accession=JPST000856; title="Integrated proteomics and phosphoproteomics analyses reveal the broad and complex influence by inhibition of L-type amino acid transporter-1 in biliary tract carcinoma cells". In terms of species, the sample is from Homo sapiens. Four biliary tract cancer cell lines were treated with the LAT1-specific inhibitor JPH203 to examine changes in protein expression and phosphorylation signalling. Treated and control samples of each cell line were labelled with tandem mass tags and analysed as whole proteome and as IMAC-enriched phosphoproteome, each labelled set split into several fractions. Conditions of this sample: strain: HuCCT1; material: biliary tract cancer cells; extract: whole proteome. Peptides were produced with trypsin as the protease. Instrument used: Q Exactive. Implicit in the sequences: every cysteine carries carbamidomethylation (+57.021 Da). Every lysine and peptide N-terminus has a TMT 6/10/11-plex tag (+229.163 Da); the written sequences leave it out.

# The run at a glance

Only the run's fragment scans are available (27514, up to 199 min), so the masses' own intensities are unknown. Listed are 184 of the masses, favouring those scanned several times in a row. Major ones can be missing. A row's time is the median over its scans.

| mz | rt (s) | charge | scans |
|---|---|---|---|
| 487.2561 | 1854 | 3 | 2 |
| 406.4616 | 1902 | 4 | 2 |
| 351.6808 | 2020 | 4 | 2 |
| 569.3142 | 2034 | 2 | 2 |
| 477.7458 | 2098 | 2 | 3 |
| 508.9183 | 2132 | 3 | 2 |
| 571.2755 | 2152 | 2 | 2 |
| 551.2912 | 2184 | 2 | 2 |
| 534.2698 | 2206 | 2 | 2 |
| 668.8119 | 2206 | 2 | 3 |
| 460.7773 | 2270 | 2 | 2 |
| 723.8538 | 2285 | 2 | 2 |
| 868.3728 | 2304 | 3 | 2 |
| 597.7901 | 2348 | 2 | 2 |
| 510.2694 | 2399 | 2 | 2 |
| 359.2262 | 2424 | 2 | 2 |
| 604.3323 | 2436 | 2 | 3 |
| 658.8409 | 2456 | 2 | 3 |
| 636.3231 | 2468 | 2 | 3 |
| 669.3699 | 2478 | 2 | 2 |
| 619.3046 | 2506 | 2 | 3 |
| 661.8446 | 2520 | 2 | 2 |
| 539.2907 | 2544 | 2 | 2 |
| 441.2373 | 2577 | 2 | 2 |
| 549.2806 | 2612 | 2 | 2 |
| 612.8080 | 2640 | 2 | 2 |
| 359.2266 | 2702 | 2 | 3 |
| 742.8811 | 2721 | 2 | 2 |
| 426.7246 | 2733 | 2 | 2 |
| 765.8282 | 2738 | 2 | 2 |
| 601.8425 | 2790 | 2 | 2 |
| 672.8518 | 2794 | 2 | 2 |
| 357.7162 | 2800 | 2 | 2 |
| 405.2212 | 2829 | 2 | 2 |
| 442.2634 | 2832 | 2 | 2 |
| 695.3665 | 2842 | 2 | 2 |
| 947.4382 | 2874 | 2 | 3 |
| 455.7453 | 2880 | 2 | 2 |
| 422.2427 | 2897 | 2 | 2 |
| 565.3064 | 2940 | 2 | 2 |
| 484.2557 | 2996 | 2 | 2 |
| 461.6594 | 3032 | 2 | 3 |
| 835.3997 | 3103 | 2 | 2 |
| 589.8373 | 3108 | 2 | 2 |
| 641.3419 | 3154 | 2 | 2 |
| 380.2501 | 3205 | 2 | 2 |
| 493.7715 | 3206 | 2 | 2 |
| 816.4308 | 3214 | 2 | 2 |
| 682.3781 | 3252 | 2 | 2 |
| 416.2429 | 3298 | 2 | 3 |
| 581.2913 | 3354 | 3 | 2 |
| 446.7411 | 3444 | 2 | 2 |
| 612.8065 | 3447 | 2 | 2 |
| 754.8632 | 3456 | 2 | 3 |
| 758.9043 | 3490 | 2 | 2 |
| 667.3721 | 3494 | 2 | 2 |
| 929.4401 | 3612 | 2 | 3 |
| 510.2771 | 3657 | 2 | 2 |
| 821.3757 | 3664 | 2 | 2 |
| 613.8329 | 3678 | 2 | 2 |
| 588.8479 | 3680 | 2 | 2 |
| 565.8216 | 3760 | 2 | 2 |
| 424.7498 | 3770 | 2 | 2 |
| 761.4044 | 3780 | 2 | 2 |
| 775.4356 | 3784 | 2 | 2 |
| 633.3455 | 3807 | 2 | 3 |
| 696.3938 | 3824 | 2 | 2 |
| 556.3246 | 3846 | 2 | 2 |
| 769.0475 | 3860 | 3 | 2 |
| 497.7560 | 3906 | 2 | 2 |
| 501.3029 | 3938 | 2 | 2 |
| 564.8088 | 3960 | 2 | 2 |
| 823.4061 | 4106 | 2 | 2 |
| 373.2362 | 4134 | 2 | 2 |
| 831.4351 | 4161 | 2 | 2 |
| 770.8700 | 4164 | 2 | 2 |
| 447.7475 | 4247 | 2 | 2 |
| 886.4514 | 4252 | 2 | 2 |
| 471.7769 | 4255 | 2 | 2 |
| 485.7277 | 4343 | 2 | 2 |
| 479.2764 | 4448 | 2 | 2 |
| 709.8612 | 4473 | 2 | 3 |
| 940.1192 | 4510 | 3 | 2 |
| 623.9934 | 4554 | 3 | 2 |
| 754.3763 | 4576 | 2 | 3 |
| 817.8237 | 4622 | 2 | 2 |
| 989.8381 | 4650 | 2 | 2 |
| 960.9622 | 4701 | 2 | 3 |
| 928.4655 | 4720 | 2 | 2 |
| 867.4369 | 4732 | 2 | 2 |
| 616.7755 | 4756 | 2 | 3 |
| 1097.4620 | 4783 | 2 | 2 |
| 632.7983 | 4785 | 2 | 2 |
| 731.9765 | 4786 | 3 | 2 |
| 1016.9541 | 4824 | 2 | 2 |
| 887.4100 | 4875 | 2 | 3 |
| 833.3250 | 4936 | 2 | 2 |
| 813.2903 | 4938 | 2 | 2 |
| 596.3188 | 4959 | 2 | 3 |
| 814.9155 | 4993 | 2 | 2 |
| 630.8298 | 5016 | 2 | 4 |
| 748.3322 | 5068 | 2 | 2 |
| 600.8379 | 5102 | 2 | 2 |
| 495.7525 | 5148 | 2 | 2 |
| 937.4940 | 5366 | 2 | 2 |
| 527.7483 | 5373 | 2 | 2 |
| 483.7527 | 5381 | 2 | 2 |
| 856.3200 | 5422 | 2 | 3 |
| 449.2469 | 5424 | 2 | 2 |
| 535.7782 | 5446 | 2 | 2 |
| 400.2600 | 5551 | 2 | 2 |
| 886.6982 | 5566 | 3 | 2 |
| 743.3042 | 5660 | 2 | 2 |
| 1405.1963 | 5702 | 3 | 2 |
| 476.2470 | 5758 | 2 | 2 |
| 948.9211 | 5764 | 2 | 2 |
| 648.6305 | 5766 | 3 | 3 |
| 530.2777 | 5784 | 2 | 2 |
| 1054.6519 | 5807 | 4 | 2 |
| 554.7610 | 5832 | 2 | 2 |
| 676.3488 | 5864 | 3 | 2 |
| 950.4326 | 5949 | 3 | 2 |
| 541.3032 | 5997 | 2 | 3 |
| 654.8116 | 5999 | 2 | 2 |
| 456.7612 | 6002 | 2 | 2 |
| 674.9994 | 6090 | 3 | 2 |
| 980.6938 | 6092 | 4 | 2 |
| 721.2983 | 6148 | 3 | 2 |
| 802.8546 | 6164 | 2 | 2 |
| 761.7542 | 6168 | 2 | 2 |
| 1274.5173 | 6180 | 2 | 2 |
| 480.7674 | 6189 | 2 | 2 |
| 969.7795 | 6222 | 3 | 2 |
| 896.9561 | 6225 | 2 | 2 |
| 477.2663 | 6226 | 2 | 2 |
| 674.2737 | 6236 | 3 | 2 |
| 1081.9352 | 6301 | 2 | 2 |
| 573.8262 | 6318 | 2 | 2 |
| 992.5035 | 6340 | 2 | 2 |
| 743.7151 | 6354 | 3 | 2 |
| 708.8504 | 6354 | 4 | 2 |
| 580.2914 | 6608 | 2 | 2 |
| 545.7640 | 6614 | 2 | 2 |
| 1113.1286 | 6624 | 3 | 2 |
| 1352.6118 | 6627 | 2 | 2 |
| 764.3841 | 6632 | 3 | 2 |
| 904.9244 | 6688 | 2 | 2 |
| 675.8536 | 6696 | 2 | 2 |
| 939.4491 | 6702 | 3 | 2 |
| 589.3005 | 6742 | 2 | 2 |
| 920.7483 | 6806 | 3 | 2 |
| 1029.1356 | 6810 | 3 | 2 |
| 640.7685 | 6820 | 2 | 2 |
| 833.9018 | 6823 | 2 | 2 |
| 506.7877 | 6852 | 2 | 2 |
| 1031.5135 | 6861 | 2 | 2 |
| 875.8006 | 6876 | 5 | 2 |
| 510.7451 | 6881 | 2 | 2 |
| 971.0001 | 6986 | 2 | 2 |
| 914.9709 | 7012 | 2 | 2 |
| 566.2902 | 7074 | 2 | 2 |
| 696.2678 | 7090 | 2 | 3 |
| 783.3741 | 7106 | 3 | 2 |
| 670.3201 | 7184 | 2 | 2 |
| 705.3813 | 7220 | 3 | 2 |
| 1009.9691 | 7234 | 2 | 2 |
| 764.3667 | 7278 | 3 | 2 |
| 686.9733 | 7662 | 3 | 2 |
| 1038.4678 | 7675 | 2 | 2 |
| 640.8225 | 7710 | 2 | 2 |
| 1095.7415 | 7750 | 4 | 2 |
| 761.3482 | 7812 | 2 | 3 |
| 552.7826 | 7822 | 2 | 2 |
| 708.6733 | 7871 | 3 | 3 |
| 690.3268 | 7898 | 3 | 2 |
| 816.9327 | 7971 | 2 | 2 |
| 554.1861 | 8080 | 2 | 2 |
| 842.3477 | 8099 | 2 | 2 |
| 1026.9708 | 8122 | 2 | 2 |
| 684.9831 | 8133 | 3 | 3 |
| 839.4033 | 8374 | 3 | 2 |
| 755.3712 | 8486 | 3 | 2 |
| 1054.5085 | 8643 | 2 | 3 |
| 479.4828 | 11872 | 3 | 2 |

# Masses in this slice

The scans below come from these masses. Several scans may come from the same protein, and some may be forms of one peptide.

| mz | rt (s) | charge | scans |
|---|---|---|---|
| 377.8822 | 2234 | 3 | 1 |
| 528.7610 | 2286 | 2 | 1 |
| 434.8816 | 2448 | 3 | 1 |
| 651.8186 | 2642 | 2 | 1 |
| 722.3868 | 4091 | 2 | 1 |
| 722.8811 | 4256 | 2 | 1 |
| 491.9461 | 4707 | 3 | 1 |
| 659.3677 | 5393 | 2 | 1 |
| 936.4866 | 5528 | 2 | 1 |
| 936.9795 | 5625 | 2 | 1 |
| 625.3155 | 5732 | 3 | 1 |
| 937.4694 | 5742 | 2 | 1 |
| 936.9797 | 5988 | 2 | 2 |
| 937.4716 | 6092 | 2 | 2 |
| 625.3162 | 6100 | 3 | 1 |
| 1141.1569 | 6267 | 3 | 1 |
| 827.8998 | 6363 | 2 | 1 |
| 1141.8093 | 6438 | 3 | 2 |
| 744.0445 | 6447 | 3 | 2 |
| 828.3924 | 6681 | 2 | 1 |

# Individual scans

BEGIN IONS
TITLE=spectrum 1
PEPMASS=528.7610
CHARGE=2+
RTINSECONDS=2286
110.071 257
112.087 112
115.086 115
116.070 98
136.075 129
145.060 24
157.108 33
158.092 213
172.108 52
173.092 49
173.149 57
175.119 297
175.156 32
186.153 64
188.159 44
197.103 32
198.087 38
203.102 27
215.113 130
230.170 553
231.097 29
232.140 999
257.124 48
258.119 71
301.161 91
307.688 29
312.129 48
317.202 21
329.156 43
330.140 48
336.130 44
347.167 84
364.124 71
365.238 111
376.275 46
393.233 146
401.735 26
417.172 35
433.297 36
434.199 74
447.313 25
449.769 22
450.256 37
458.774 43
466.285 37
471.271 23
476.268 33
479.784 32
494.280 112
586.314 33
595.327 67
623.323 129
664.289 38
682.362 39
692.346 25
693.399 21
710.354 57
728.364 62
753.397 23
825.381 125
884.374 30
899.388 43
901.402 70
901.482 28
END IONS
Likeliest peptide: YTQ[Deamidated]SN[Deamidated]GR
How sure: very strong
Alternative assignments: none in contention
Fragment matches:
imm(R-NH3): 112.087
imm(Y): 136.075
y1-H2O: 157.108
y1-NH3: 158.092
y1: 175.119
int. TQ[Deamidated]-CO: 203.102
y2-NH3: 215.113
cleaved tag: 230.170
int. TQ[Deamidated]: 231.097
y2: 232.140
y3-H2O: 329.156
y3-NH3: 330.140
y3: 347.167
a1: 365.238
b1: 393.233
y4-NH3: 417.172
y4: 434.199
a2: 466.285
b2-H2O: 476.268
b2: 494.280
a3: 595.327
b3: 623.323
y6: 664.289
a4: 682.362
b4-H2O: 692.346
b4: 710.354
b5: 825.381

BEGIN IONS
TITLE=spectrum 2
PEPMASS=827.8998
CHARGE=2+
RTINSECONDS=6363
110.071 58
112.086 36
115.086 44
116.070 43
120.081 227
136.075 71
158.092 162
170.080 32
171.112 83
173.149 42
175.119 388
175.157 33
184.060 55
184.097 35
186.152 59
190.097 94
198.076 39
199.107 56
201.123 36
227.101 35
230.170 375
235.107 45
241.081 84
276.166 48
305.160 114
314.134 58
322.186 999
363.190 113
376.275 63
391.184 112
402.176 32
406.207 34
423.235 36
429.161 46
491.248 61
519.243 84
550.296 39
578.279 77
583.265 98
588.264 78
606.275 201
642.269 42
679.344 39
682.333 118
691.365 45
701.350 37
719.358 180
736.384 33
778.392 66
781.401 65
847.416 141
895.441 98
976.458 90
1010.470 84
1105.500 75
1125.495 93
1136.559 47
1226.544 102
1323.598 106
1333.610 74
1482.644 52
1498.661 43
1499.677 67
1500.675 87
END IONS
Likeliest peptide: CQ[Deamidated]SLQEELDFR
How sure: very strong
Alternative assignments: none in contention
Fragment matches:
imm(R-NH3): 112.086
imm(F): 120.081
y1-NH3: 158.092
y1: 175.119
int. SL: 201.123
cleaved tag: 230.170
y2-NH3: 305.160
y2: 322.186
a2: 491.248
b2: 519.243
y4: 550.296
a3: 578.279
b3-H2O: 588.264
b3: 606.275
y5: 679.344
a4: 691.365
b4-H2O: 701.350
b4: 719.358
b5: 847.416
b6: 976.458
b7: 1105.500
y9: 1136.559
b9: 1333.610

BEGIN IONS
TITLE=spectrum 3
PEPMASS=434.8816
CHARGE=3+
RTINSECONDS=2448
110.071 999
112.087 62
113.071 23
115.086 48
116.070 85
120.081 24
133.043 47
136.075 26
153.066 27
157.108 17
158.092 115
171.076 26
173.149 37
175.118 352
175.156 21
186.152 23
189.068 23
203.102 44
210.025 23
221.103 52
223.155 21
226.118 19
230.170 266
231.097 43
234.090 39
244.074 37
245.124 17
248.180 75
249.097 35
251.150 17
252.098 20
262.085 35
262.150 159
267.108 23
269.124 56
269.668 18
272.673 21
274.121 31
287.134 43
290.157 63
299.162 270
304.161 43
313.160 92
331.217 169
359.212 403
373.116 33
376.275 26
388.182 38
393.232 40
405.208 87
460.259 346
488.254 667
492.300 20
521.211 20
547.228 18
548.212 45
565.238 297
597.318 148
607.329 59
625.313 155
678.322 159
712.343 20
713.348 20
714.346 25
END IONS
Likeliest peptide: EEHLCTQ[Deamidated]R
How sure: very strong
Alternative assignments: none in contention
Fragment matches:
imm(H): 110.071
imm(R-NH3): 112.087
imm(C(cam)): 133.043
y1-H2O: 157.108
y1-NH3: 158.092
y1: 175.118
int. TQ[Deamidated]-CO: 203.102
int. HL-CO: 223.155
cleaved tag: 230.170
int. TQ[Deamidated]: 231.097
int. CT-CO: 234.090
int. CT-H2O: 244.074
int. EH-H2O: 249.097
int. HL: 251.150
int. CT: 262.085
int. EH: 267.108
y4-H2O²⁺: 274.121
y2-NH3: 287.134
y2: 304.161
b3²⁺: 313.160
a1: 331.217
b1: 359.212
y3-NH3: 388.182
y3: 405.208
a2: 460.259
b2: 488.254
y4-H2O: 547.228
y4-NH3: 548.212
y4: 565.238
a3: 597.318
b3: 625.313
y5: 678.322

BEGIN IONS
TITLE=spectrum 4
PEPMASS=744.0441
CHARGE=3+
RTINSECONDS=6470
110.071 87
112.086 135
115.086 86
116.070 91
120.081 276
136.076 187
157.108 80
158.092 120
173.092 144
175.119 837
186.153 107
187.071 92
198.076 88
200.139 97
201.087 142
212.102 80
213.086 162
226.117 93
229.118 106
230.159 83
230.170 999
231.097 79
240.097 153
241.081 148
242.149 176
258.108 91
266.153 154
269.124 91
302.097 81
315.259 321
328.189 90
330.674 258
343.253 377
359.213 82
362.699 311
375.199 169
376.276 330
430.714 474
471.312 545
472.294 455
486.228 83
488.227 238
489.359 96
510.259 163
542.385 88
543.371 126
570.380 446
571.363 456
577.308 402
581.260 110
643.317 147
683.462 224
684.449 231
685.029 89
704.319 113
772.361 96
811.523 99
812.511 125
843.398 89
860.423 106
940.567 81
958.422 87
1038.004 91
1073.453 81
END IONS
Likeliest peptide: IQVLQQ[Deamidated]Q[Deamidated]ADDAEERAER
How sure: weak
Alternative assignments: IQVLQ[Deamidated]QQ[Deamidated]ADDAEERAER - very weak; IQ[Deamidated]VLQQQ[Deamidated]ADDAEERAER - very weak
Fragment matches, taking the likeliest candidate:
imm(R-NH3): 112.086
y1-H2O: 157.108
y1-NH3: 158.092
int. Q[Deamidated]A-CO: 173.092
y1: 175.119
int. AD: 187.071
int. Q[Deamidated]A: 201.087
cleaved tag: 230.170
int. LQ: 242.149
int. QQ[Deamidated]: 258.108
y4²⁺: 266.153
int. ADD: 302.097
a1: 315.259
y5²⁺: 330.674
b1: 343.253
y3: 375.199
y7²⁺: 430.714
b2: 471.312
int. AEER: 486.228
y8²⁺: 488.227
a3: 542.385
b3: 570.380
y10²⁺: 581.260
y5-NH3: 643.317
b4: 683.462
y6-NH3: 772.361
b5: 811.523
y7-NH3: 843.398
y7: 860.423
b6: 940.567
y8-NH3: 958.422
y9-NH3: 1073.453

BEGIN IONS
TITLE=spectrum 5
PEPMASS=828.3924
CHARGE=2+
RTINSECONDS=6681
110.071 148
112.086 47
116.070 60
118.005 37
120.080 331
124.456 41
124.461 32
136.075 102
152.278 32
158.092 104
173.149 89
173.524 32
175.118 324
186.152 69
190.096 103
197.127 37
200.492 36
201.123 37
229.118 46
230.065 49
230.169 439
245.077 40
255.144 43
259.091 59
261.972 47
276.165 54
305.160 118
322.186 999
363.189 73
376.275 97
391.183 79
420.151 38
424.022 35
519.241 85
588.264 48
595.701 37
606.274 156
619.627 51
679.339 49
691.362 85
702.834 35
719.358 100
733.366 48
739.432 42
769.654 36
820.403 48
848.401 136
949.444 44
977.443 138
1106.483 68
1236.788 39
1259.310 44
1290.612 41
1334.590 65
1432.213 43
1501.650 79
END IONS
Compared with scan 2, the neutral mass is about 0.99 Da heavier. Shared peaks include scan 2's b2, b3, b4, y1, y2 and y5. Shifted by that mass: that scan's b5 to 848.401, b6 to 977.443, b7 to 1106.483, b9 to 1334.590.
Likeliest peptide: CQ[Deamidated]SLQ[Deamidated]EELDFR
How sure: very strong
Alternative assignments: none in contention
Fragment matches:
imm(R-NH3): 112.086
imm(F): 120.080
y1-NH3: 158.092
y1: 175.118
int. SL: 201.123
int. LD: 229.118
cleaved tag: 230.169
int. Q[Deamidated]E: 259.091
y2-NH3: 305.160
y2: 322.186
b2: 519.241
b3-H2O: 588.264
b3: 606.274
y5: 679.339
a4: 691.362
b4: 719.358
a5: 820.403
b5: 848.401
a6: 949.444
b6: 977.443
b7: 1106.483
b9: 1334.590

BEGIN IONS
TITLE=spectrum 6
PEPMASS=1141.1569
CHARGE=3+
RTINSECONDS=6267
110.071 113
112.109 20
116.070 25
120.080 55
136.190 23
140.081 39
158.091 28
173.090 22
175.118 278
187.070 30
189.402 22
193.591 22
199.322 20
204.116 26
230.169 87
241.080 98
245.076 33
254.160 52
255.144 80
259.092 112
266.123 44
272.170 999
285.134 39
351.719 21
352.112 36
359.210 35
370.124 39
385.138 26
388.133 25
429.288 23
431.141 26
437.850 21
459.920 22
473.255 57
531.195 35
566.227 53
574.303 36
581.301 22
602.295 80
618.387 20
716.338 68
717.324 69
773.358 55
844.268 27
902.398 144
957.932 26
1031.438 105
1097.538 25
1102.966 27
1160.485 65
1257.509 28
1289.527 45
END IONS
Likeliest peptide: ENENGEEEEEEAEFGEEDLFHQQGDPR
How sure: strong
Alternative assignments: none in contention
Fragment matches:
imm(H): 110.071
imm(F): 120.080
y1-NH3: 158.091
y1: 175.118
int. GE: 187.070
cleaved tag: 230.169
int. EE-H2O: 241.080
int. ED: 245.076
y2-H2O: 254.160
y2-NH3: 255.144
int. EE: 259.092
int. HQ: 266.123
y2: 272.170
int. FH: 285.134
b1: 359.210
int. EEE-H2O: 370.124
int. EEE: 388.133
int. GEED: 431.141
b2: 473.255
a3: 574.303
b3: 602.295
b4: 716.338
b5: 773.358
b6: 902.398
b7: 1031.438
y9: 1097.538
b8: 1160.485
b9: 1289.527

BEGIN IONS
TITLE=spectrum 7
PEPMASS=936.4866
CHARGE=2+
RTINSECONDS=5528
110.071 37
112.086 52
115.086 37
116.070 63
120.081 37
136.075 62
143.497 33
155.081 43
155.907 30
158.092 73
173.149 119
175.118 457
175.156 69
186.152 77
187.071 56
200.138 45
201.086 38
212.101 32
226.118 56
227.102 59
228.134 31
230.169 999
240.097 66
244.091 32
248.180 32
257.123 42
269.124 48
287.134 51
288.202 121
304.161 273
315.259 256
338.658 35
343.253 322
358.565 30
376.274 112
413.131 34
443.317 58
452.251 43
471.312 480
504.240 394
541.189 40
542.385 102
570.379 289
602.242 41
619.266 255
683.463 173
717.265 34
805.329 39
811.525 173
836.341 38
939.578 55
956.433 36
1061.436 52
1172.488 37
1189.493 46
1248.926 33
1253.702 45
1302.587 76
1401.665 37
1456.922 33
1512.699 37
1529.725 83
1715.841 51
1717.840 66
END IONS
Likeliest peptide: IQVLQQQADDAEER
How sure: very strong
Alternative assignments: none in contention
Fragment matches:
imm(R-NH3): 112.086
y1-NH3: 158.092
y1: 175.118
int. AD: 187.071
int. QV-CO: 200.138
int. AE: 201.086
int. QV: 228.134
cleaved tag: 230.169
int. QQ: 257.123
y2-NH3: 287.134
y2: 304.161
a1: 315.259
b1: 343.253
a2: 443.317
b2: 471.312
y4: 504.240
a3: 542.385
b3: 570.379
y5-NH3: 602.242
y5: 619.266
b4: 683.463
y6-NH3: 717.265
y7: 805.329
b5: 811.525
b6: 939.578
y9: 1061.436
y10-NH3: 1172.488
y10: 1189.493
b9: 1253.702
y11: 1302.587
y12: 1401.665
y13-NH3: 1512.699
y13: 1529.725

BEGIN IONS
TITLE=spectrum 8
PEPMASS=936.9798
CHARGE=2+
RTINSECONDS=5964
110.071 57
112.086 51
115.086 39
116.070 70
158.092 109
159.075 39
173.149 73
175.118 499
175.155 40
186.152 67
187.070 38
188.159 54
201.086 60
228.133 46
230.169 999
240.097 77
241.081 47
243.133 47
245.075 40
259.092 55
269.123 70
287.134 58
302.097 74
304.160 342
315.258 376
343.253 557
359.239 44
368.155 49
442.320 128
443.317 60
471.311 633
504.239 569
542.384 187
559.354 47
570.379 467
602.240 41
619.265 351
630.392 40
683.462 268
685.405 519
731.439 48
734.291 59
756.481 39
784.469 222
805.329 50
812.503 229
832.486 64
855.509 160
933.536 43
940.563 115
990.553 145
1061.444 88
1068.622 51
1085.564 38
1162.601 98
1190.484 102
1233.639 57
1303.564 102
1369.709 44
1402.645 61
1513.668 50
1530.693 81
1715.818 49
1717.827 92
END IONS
Against scan 7, the neutral mass is about 0.99 Da heavier. The peaks in common include that scan's b3, b4, y1, y2, y4, y5, y7 and y9. Shifted by that mass: scan 7's b5 to 812.503, b6 to 940.563, y10 to 1190.484, y11 to 1303.564, y12 to 1402.645.
Likeliest peptide: IQVLQ[Deamidated]QQADDAEER
How sure: very strong
Alternative assignments: none in contention
Fragment matches:
imm(R-NH3): 112.086
y1-NH3: 158.092
int. AD-CO: 159.075
y1: 175.118
int. AD: 187.070
int. AE: 201.086
int. QV: 228.133
cleaved tag: 230.169
int. EE-H2O: 241.081
int. LQ[Deamidated]: 243.133
int. EE: 259.092
y2-NH3: 287.134
int. ADD: 302.097
y2: 304.160
a1: 315.258
b1: 343.253
a2: 443.317
b2: 471.311
y4: 504.239
a3: 542.384
b3: 570.379
y5-NH3: 602.240
y5: 619.265
b4: 683.462
y6: 734.291
y7: 805.329
b5: 812.503
b6: 940.563
y9: 1061.444
b7: 1068.622
y10: 1190.484
y11: 1303.564
b10: 1369.709
y12: 1402.645
y13-NH3: 1513.668
y13: 1530.693

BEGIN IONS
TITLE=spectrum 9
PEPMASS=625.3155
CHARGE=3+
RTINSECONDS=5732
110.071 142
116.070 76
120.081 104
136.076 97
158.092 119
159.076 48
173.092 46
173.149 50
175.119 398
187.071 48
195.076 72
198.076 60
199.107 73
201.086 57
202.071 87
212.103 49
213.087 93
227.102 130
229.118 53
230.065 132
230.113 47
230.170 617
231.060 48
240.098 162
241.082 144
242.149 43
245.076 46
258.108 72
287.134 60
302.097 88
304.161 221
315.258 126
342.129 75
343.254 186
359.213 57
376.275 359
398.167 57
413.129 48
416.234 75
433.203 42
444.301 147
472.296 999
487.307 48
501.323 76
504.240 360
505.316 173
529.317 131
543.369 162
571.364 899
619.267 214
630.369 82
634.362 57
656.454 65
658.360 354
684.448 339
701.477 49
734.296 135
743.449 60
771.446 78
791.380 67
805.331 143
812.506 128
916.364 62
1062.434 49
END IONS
Relative to scan 8, the neutral mass is about 0.98 Da heavier. Shared peaks include scan 8's b1, b5, y1, y2, y4, y5, y6 and y7. Shifted by that mass: that scan's b2 to 472.296, b3 to 571.364, b4 to 684.448, y9 to 1062.434.
Likeliest peptide: IQ[Deamidated]VLQQ[Deamidated]QADDAEER
How sure: weak
Alternative assignments: IQ[Deamidated]VLQQQ[Deamidated]ADDAEER - weak
Fragment matches, taking the likeliest candidate:
y1-NH3: 158.092
int. AD-CO: 159.076
int. AE-CO: 173.092
y1: 175.119
int. AD: 187.071
int. AE: 201.086
int. Q[Deamidated]V: 229.118
int. QQ[Deamidated]-CO: 230.113
cleaved tag: 230.170
int. DD: 231.060
int. LQ: 242.149
int. QQ[Deamidated]: 258.108
y2-NH3: 287.134
int. ADD: 302.097
y2: 304.161
a1: 315.258
b1: 343.254
y3: 433.203
a2: 444.301
b2: 472.296
y4: 504.240
a3: 543.369
b3: 571.364
y5: 619.267
a4: 656.454
b4: 684.448
y6: 734.296
y7: 805.331
b5: 812.506
y8-NH3: 916.364
y9: 1062.434

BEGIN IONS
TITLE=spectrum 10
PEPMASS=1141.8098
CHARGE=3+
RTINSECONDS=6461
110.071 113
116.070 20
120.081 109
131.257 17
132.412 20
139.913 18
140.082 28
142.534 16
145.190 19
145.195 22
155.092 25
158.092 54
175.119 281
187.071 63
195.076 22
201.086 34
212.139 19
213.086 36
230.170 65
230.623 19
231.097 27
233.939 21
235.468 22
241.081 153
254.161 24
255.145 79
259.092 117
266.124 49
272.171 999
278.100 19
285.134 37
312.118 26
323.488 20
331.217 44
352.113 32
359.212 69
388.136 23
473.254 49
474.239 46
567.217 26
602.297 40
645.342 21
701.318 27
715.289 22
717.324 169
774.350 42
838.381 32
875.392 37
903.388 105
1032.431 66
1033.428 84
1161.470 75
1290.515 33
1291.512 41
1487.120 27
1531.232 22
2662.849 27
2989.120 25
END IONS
Relative to scan 6, this peptide measures about 1.96 Da heavier. Shared peaks include that scan's b1, b2, b3, y1 and y2.
Likeliest peptide: ENEN[Deamidated]GEEEEEEAEFGEEDLFHQQ[Deamidated]GDPR
How sure: weak
Alternative assignments: ENEN[Deamidated]GEEEEEEAEFGEEDLFHQ[Deamidated]QGDPR - weak
Fragment matches, taking the likeliest candidate:
imm(H): 110.071
imm(F): 120.081
y1-NH3: 158.092
y1: 175.119
int. GE: 187.071
int. EA: 201.086
int. DP: 213.086
cleaved tag: 230.170
int. EE-CO: 231.097
int. EE-H2O: 241.081
y2-H2O: 254.161
y2-NH3: 255.145
int. EE: 259.092
int. HQ: 266.124
y2: 272.171
int. FH: 285.134
a1: 331.217
b1: 359.212
int. EEE: 388.136
b2: 473.254
b3: 602.297
y6: 701.318
b4: 717.324
b5: 774.350
y7: 838.381
a6: 875.392
b6: 903.388
b7: 1032.431
b7 iso1: 1033.428
b8: 1161.470
b9: 1290.515
b9 iso1: 1291.512

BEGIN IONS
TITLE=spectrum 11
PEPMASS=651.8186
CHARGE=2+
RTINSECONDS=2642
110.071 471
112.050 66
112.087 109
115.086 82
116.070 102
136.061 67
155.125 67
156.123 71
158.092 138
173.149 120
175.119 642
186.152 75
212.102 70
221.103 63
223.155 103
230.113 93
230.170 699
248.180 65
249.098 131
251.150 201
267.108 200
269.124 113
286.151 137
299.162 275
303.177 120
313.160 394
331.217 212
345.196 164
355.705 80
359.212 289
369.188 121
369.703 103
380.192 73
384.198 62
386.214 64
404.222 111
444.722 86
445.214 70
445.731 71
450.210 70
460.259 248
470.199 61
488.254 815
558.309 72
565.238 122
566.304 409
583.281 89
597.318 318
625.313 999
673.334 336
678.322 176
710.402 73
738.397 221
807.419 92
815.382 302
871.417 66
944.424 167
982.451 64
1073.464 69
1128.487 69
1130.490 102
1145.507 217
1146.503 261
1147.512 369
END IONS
Likeliest peptide: unassigned

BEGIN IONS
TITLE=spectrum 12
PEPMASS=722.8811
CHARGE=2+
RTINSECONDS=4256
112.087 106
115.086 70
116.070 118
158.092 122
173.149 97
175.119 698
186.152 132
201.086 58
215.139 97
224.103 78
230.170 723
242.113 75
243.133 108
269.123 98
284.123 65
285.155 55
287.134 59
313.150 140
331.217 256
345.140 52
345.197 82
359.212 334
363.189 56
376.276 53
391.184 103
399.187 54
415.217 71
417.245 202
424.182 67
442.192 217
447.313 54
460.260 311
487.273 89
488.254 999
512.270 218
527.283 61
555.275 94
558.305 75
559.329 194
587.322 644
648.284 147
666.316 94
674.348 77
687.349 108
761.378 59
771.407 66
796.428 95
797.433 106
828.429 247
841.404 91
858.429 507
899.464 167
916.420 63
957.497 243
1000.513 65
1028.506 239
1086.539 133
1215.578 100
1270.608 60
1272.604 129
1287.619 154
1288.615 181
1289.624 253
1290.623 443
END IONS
Likeliest peptide: EQ[Deamidated]VPSGAELER
How sure: very strong
Alternative assignments: none in contention
Fragment matches:
imm(R-NH3): 112.087
y1-NH3: 158.092
y1: 175.119
int. AE: 201.086
int. EL-CO: 215.139
int. PSG-H2O: 224.103
cleaved tag: 230.170
int. PSG: 242.113
int. EL: 243.133
y2-NH3: 287.134
int. PSGA: 313.150
a1: 331.217
int. SGAE: 345.140
b1: 359.212
y3: 417.245
int. PSGAE: 442.192
a2: 460.260
b2: 488.254
int. PSGAEL: 555.275
a3: 559.329
b3: 587.322
y6: 674.348
y7: 761.378
b5: 771.407
b6: 828.429
y8-NH3: 841.404
y8: 858.429
b7: 899.464
y9: 957.497
a8: 1000.513
b8: 1028.506
y10: 1086.539

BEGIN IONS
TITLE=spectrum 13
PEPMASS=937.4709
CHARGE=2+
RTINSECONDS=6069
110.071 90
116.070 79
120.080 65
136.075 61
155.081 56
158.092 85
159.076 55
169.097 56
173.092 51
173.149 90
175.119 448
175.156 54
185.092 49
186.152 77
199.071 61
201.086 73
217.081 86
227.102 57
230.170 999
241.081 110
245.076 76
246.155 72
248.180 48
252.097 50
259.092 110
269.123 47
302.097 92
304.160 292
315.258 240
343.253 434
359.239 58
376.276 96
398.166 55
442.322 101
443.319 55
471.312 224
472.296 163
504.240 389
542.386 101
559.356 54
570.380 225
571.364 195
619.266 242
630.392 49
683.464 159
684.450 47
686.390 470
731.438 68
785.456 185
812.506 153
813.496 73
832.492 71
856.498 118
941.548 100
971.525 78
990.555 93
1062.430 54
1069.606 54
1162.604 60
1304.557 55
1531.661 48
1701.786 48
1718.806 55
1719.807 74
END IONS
Compared with scan 8, the neutral mass is about 0.98 Da heavier. Shared peaks include that scan's b2, b3, b4, b5, y1, y2, y4 and y5. Moved by the same mass: that scan's b6 to 941.548, b7 to 1069.606, y9 to 1062.430, y11 to 1304.557.
Likeliest peptide: IQVLQ[Deamidated]Q[Deamidated]QADDAEER
How sure: strong
Alternative assignments: IQVLQ[Deamidated]QQ[Deamidated]ADDAEER - very weak
Fragment matches, taking the likeliest candidate:
y1-NH3: 158.092
int. AE-CO: 173.092
y1: 175.119
int. AE: 201.086
cleaved tag: 230.170
int. Q[Deamidated]Q[Deamidated]: 259.092
int. ADD: 302.097
y2: 304.160
a1: 315.258
b1: 343.253
a2: 443.319
b2: 471.312
y4: 504.240
a3: 542.386
b3: 570.380
y5: 619.266
b4: 683.464
b5: 812.506
b6: 941.548
y9: 1062.430
b7: 1069.606
y11: 1304.557

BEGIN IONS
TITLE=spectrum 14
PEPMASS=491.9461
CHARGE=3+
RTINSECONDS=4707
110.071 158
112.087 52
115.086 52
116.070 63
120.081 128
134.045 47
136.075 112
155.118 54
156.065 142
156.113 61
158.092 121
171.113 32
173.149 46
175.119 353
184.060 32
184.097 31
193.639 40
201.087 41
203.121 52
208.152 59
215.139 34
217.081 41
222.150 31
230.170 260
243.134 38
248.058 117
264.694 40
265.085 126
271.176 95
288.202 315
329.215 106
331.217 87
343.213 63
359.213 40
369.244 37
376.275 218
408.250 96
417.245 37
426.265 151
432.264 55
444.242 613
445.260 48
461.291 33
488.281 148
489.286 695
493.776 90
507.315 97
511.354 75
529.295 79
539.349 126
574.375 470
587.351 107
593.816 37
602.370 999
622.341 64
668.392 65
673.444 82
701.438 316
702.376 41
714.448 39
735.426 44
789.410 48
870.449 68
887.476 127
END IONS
Likeliest peptide: RGLESDVAELR
How sure: very strong
Alternative assignments: none in contention
Fragment matches:
imm(R-NH3): 112.087
y1-NH3: 158.092
y1: 175.119
b1²⁺: 193.639
b2²⁺: 222.150
cleaved tag: 230.170
y2-NH3: 271.176
y2: 288.202
b4²⁺: 343.213
y3: 417.245
b2-NH3: 426.265
b6²⁺: 444.242
y4: 488.281
b7²⁺: 493.776
b8²⁺: 529.295
b3-NH3: 539.349
y5: 587.351
b9²⁺: 593.816
b4-NH3: 668.392
y6: 702.376
y7: 789.410
b6-NH3: 870.449
b6: 887.476

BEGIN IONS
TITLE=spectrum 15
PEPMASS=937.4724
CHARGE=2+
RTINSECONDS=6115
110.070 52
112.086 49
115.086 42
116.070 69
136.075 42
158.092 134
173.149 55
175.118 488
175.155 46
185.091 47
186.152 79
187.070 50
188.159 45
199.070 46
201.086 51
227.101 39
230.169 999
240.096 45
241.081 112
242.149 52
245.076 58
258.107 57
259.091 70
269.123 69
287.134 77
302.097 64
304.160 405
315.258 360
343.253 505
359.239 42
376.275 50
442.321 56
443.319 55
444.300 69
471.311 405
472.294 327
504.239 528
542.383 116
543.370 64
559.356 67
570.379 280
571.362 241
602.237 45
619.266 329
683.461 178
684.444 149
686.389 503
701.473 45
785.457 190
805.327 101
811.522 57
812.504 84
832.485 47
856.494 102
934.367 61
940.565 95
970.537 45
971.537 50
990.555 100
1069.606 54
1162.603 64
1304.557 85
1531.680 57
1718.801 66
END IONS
Same precursor as scan 13. A modification may sit on another residue here, which would move the fragments between the two sites. Shared peaks include scan 13's b3, b4, b7, y1, y2, y4, y5 and y11.
Likeliest peptide: IQVLQQ[Deamidated]Q[Deamidated]ADDAEER
How sure: weak
Alternative assignments: IQVLQ[Deamidated]QQ[Deamidated]ADDAEER - weak
Fragment matches, taking the likeliest candidate:
imm(R-NH3): 112.086
y1-NH3: 158.092
y1: 175.118
int. AD: 187.070
int. Q[Deamidated]A: 201.086
cleaved tag: 230.169
int. LQ: 242.149
int. QQ[Deamidated]: 258.107
int. Q[Deamidated]Q[Deamidated]: 259.091
y2-NH3: 287.134
int. ADD: 302.097
y2: 304.160
a1: 315.258
b1: 343.253
a2: 443.319
b2: 471.311
y4: 504.239
a3: 542.383
b3: 570.379
y5-NH3: 602.237
y5: 619.266
b4: 683.461
y7: 805.327
b5: 811.522
y8: 934.367
b6: 940.565
b7: 1069.606
y11: 1304.557
y13: 1531.680

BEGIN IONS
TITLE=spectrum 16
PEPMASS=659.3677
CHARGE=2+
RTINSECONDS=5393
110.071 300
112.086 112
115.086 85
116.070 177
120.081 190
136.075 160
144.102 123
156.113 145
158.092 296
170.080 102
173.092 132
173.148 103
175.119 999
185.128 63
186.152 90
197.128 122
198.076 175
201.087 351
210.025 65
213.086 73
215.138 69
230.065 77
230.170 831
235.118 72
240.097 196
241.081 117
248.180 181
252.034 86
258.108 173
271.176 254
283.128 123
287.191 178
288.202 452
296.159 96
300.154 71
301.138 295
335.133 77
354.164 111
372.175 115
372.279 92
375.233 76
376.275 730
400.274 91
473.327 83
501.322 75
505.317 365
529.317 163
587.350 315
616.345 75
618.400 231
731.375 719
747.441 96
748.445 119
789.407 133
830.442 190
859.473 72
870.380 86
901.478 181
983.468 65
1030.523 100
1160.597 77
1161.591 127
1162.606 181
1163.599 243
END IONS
Against scan 14, this peptide measures about 156.10 Da lighter. Shared peaks include that scan's y1, y2, y5 and y7. Moved by the same mass: scan 14's b6 to 731.375 (b5 here).
Likeliest peptide: GLESDVAELR
How sure: strong
Alternative assignments: none in contention
Fragment matches:
imm(R-NH3): 112.086
y1-NH3: 158.092
y1: 175.119
cleaved tag: 230.170
y2-NH3: 271.176
b1: 287.191
y2: 288.202
int. VAE: 300.154
a2: 372.279
b2: 400.274
a3: 501.322
b3: 529.317
y5: 587.350
b4: 616.345
b5: 731.375
y7: 789.407
b6: 830.442
b7: 901.478
b8: 1030.523

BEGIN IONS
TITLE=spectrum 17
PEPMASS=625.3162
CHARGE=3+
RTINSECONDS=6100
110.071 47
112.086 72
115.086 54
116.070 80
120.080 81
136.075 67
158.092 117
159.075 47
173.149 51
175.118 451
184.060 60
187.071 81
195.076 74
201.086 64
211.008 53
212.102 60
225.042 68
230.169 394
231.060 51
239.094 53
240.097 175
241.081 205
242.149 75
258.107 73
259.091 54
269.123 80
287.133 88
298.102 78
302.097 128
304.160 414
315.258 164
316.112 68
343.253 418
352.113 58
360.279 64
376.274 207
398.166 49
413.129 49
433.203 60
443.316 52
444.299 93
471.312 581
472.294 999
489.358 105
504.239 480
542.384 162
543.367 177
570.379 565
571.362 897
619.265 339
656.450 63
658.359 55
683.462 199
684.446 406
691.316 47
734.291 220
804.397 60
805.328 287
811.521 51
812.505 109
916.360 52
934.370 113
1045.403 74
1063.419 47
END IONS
Same neutral mass as scan 13, at another charge. A modification may sit on another residue here, which would move the fragments between the two sites. Shared peaks include that scan's b1, b2, b3, b4, y1, y2, y4 and y5.
Likeliest peptide: IQVLQQ[Deamidated]Q[Deamidated]ADDAEER
How sure: weak
Alternative assignments: IQ[Deamidated]VLQQQ[Deamidated]ADDAEER - very weak; IQVLQ[Deamidated]QQ[Deamidated]ADDAEER - very weak
Fragment matches, taking the likeliest candidate:
imm(R-NH3): 112.086
y1-NH3: 158.092
int. AD-CO: 159.075
y1: 175.118
int. AD: 187.071
int. Q[Deamidated]A: 201.086
cleaved tag: 230.169
int. DD: 231.060
int. LQ: 242.149
int. QQ[Deamidated]: 258.107
int. Q[Deamidated]Q[Deamidated]: 259.091
y2-NH3: 287.133
int. ADD: 302.097
y2: 304.160
a1: 315.258
int. Q[Deamidated]AD: 316.112
b1: 343.253
y3: 433.203
a2: 443.316
b2: 471.312
y4: 504.239
a3: 542.384
b3: 570.379
y5: 619.265
b4: 683.462
y6: 734.291
y7: 805.328
b5: 811.521
y8-H2O: 916.360
y8: 934.370
y9-H2O: 1045.403
y9: 1063.419

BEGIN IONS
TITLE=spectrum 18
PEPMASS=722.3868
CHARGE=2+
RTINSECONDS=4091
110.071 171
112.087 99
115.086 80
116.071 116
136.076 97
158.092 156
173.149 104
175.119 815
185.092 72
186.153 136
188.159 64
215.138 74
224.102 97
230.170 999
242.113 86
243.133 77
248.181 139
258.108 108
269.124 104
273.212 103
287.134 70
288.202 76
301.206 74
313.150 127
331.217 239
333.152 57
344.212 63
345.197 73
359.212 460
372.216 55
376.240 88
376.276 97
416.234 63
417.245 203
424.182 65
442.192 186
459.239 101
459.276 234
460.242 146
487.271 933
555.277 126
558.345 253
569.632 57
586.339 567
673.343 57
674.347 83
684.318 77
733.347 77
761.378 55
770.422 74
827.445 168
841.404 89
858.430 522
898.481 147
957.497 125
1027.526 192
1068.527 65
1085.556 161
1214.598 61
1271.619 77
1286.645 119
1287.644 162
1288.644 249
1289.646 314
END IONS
Against scan 12, the neutral mass is about 0.99 Da lighter. Shared peaks include scan 12's b1, y1, y3, y6, y7, y8 and y9. Shifted by that mass: that scan's b2 to 487.271, b3 to 586.339, b5 to 770.422, b6 to 827.445, b7 to 898.481.
Likeliest peptide: EQVPSGAELER
How sure: very strong
Alternative assignments: none in contention
Fragment matches:
imm(R-NH3): 112.087
y1-NH3: 158.092
y1: 175.119
int. PS: 185.092
int. EL-CO: 215.138
int. PSG-H2O: 224.102
cleaved tag: 230.170
int. PSG: 242.113
int. EL: 243.133
int. GAE: 258.108
y2-NH3: 287.134
int. PSGA: 313.150
a1: 331.217
b1: 359.212
y3: 417.245
int. PSGAE: 442.192
a2: 459.276
b2: 487.271
int. PSGAEL: 555.277
a3: 558.345
b3: 586.339
y6: 674.347
y7: 761.378
b5: 770.422
b6: 827.445
y8-NH3: 841.404
y8: 858.430
b7: 898.481
y9: 957.497
b8: 1027.526
y10-NH3: 1068.527
y10: 1085.556

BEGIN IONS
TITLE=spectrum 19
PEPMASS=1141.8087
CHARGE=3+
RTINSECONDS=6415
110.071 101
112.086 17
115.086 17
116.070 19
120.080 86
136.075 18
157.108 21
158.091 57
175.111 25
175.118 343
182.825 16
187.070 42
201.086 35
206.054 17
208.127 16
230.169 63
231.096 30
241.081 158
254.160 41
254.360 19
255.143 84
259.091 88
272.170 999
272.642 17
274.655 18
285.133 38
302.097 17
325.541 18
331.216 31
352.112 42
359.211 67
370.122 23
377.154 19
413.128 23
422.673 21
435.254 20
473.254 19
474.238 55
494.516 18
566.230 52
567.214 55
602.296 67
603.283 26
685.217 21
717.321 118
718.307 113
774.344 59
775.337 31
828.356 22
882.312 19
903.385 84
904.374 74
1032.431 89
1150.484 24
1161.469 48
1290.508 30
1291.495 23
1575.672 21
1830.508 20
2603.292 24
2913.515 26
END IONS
Likeliest peptide: ENEN[Deamidated]GEEEEEEAEFGEEDLFHQ[Deamidated]QGDPR
How sure: very weak
Alternative assignments: ENEN[Deamidated]GEEEEEEAEFGEEDLFHQQ[Deamidated]GDPR - very weak; ENEN[Deamidated]GEEEEEEAEFGEEDLFHQQGDPR via the M+1 peak - very weak
Fragment matches, taking the likeliest candidate:
imm(H): 110.071
imm(R-NH3): 112.086
imm(F): 120.080
y1-H2O: 157.108
y1-NH3: 158.091
y1: 175.118
int. GE: 187.070
int. EA: 201.086
cleaved tag: 230.169
int. EE-CO: 231.096
int. EE-H2O: 241.081
y2-H2O: 254.160
y2-NH3: 255.143
int. EE: 259.091
y2: 272.170
int. FH: 285.133
int. EN[Deamidated]G: 302.097
a1: 331.216
b1: 359.211
b2: 473.254
b3: 602.296
b4: 717.321
b5: 774.344
b6: 903.385
b7: 1032.431
b8: 1161.469
b9: 1290.508

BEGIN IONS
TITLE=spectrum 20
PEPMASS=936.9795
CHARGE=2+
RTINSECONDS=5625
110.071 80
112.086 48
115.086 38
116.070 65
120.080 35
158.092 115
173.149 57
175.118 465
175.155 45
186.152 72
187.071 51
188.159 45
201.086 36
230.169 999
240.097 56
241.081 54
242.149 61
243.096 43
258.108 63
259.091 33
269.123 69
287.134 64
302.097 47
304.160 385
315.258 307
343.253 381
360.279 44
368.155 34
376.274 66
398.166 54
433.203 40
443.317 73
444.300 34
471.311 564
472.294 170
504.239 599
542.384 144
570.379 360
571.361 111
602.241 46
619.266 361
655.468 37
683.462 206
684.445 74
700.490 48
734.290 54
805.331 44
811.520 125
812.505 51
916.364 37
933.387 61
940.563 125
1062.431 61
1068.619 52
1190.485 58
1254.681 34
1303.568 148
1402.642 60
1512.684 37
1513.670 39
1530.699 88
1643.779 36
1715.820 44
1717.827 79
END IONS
Same precursor as scan 8, but 6 min earlier. A modification may sit on another residue here, which would move the fragments between the two sites. The peaks in common include scan 8's y4, y5, y6, y7, y10, y11, y12 and y13.
Likeliest peptide: IQVLQQ[Deamidated]QADDAEER
How sure: very strong
Alternative assignments: none in contention
Fragment matches:
imm(R-NH3): 112.086
y1-NH3: 158.092
y1: 175.118
int. AD: 187.071
int. AE: 201.086
cleaved tag: 230.169
int. EE-H2O: 241.081
int. LQ: 242.149
int. QQ[Deamidated]: 258.108
int. EE: 259.091
y2-NH3: 287.134
int. ADD: 302.097
y2: 304.160
a1: 315.258
b1: 343.253
y3: 433.203
a2: 443.317
b2: 471.311
y4: 504.239
a3: 542.384
b3: 570.379
y5-NH3: 602.241
y5: 619.266
a4: 655.468
b4: 683.462
y6: 734.290
y7: 805.331
b5: 811.520
y8-NH3: 916.364
y8: 933.387
b6: 940.563
y9: 1062.431
b7: 1068.619
y10: 1190.485
b9: 1254.681
y11: 1303.568
y12: 1402.642
y13-H2O: 1512.684
y13-NH3: 1513.670
y13: 1530.699

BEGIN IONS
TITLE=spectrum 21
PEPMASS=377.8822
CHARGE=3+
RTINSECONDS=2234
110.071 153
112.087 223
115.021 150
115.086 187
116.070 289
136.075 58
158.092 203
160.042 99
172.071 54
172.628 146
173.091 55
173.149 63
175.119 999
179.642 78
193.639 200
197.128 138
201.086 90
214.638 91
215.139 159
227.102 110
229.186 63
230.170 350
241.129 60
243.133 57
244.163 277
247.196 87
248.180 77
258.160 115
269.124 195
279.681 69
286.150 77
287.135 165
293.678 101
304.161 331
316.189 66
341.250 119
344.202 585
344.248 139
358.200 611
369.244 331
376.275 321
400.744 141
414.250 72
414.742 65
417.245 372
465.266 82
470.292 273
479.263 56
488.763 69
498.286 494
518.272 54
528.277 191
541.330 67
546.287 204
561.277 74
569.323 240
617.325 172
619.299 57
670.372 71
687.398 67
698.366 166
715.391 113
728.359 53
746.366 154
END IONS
Likeliest peptide: RQ[Deamidated]AEIER
How sure: very strong
Alternative assignments: none in contention
Fragment matches:
imm(R-NH3): 112.087
y1-NH3: 158.092
int. Q[Deamidated]A-CO: 173.091
y1: 175.119
b1²⁺: 193.639
int. Q[Deamidated]A: 201.086
int. EI-CO: 215.139
cleaved tag: 230.170
int. EI: 243.133
b2²⁺: 258.160
y2-H2O: 286.150
y2-NH3: 287.135
b3²⁺: 293.678
y2: 304.161
b4²⁺: 358.200
b5²⁺: 414.742
y3: 417.245
b6²⁺: 479.263
b2-NH3: 498.286
y4-H2O: 528.277
y4: 546.287
b3-NH3: 569.323
y5: 617.325
a4: 687.398
b4-NH3: 698.366
b4: 715.391
y6-H2O: 728.359
y6: 746.366

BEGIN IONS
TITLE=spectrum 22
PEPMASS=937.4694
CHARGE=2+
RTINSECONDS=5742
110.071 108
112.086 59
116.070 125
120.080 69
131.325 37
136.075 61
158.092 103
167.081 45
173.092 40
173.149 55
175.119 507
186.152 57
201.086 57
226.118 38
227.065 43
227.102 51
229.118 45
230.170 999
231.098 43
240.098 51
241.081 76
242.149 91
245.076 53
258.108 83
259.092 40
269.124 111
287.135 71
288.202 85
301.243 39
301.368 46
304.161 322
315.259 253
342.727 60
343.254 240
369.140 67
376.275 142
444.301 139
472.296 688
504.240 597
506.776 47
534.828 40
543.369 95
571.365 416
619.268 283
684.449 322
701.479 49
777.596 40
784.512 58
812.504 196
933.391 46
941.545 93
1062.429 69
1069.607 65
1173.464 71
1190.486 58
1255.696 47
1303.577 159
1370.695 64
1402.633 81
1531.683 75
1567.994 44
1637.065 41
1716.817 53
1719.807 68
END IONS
Same precursor as scan 13, but 5 min earlier. A modification may sit on another residue here, which would move the fragments between the two sites. The peaks in common include scan 13's b5, b6, b7, y1, y2, y4, y5 and y9.
Likeliest peptide: IQ[Deamidated]VLQQ[Deamidated]QADDAEER
How sure: very strong
Alternative assignments: none in contention
Fragment matches:
imm(R-NH3): 112.086
y1-NH3: 158.092
int. AE-CO: 173.092
y1: 175.119
int. AE: 201.086
int. Q[Deamidated]V: 229.118
cleaved tag: 230.170
int. EE-CO: 231.098
int. EE-H2O: 241.081
int. LQ: 242.149
int. QQ[Deamidated]: 258.108
int. EE: 259.092
y2-NH3: 287.135
y2: 304.161
a1: 315.259
b1: 343.254
a2: 444.301
b2: 472.296
y4: 504.240
a3: 543.369
b3: 571.365
y5: 619.268
b4: 684.449
a5: 784.512
b5: 812.504
y8: 933.391
b6: 941.545
y9: 1062.429
b7: 1069.607
y10-NH3: 1173.464
y10: 1190.486
y11: 1303.577
b10: 1370.695
y12: 1402.633
y13: 1531.683

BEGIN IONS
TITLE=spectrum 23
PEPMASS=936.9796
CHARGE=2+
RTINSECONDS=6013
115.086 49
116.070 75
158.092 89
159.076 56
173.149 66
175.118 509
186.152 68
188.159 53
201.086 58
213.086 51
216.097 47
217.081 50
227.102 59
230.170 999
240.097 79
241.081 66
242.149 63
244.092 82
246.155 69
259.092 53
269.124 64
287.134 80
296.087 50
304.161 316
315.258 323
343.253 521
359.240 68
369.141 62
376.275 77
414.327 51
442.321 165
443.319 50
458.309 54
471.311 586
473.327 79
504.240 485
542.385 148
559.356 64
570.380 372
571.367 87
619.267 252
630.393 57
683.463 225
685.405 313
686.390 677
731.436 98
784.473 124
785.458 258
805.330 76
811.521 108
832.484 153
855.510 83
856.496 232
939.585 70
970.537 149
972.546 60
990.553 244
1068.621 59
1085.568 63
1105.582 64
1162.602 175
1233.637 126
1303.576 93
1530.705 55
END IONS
The same precursor as scan 20, but 6 min later. A modification may sit on another residue here, which would move the fragments between the two sites. Shared peaks include scan 20's b7, y1, y2, y4, y5, y7, y11 and y13.
Likeliest peptide: IQVLQQQ[Deamidated]ADDAEER
How sure: strong
Alternative assignments: none in contention
Fragment matches:
y1-NH3: 158.092
y1: 175.118
int. Q[Deamidated]A: 201.086
cleaved tag: 230.170
int. EE-H2O: 241.081
int. LQ: 242.149
int. EE: 259.092
y2-NH3: 287.134
y2: 304.161
a1: 315.258
b1: 343.253
a2: 443.319
b2: 471.311
y4: 504.240
a3: 542.385
b3: 570.380
y5: 619.267
b4: 683.463
y7: 805.330
b5: 811.521
b6: 939.585
b7: 1068.621
y11: 1303.576
y13: 1530.705

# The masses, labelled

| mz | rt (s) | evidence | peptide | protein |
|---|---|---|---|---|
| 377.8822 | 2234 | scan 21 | RQ[Deamidated]AEIER | LMO7 |
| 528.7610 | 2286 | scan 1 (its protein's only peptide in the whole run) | YTQ[Deamidated]SN[Deamidated]GR | PSMA8 (or a close relative) (rests on one peptide) |
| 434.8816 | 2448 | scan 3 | EEHLCTQ[Deamidated]R | TPM3 |
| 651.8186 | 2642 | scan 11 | unknown | - |
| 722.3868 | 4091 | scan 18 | EQVPSGAELER | LMO7 |
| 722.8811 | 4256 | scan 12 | EQ[Deamidated]VPSGAELER | LMO7 |
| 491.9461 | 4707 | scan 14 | RGLESDVAELR | LMNB2 |
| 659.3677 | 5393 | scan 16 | GLESDVAELR | LMNB2 |
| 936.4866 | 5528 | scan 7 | IQVLQQQADDAEER | TPM3 (or a close relative) |
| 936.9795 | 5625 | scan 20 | IQVLQQ[Deamidated]QADDAEER | TPM3 (or a close relative) |
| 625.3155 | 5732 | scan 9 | IQ[Deamidated]VLQQ[Deamidated]QADDAEER (site uncertain) | TPM3 (or a close relative) |
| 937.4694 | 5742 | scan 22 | IQ[Deamidated]VLQQ[Deamidated]QADDAEER | TPM3 (or a close relative) |
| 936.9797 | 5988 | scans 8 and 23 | IQVLQ[Deamidated]QQADDAEER | TPM3 (or a close relative) |
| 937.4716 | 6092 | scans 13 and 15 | IQVLQ[Deamidated]Q[Deamidated]QADDAEER (site uncertain) | TPM3 (or a close relative) |
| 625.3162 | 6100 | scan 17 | IQVLQQ[Deamidated]Q[Deamidated]ADDAEER (site uncertain) | TPM3 (or a close relative) |
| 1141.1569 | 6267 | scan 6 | ENENGEEEEEEAEFGEEDLFHQQGDPR | LMNB2 |
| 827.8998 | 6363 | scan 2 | CQ[Deamidated]SLQEELDFR | LMNB2 |
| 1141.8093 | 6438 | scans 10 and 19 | ENEN[Deamidated]GEEEEEEAEFGEEDLFHQQ[Deamidated]GDPR (site uncertain) | LMNB2 |
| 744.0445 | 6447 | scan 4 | IQVLQQ[Deamidated]Q[Deamidated]ADDAEERAER (site uncertain) | TPM3 (or a close relative) |
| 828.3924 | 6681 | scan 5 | CQ[Deamidated]SLQ[Deamidated]EELDFR | LMNB2 |

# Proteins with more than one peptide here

- Scans 2, 5, 6, 10, 14 and 16: 4 peptides of Lamin-B2 (LMNB2, Q03252). These scans cover residues 171-181, 212-222 and 585-611 of its 620 residues. Scan 19 may belong here too.
- Scans 3, 4, 7, 8, 9, 13, 15, 17, 20, 22 and 23: 3 peptides of Isoform 2 of Tropomyosin alpha-3 chain (TPM3, P06753-2). These scans cover residues 14-30 and 229-236 of its 248 residues. 2 of the peptides could also come from a close relative.
- Scans 12, 18 and 21: 2 peptides of LIM domain only protein 7 (LMO7, Q8WWI1). These scans cover residues 1379-1385 and 1457-1467 of its 1683 residues.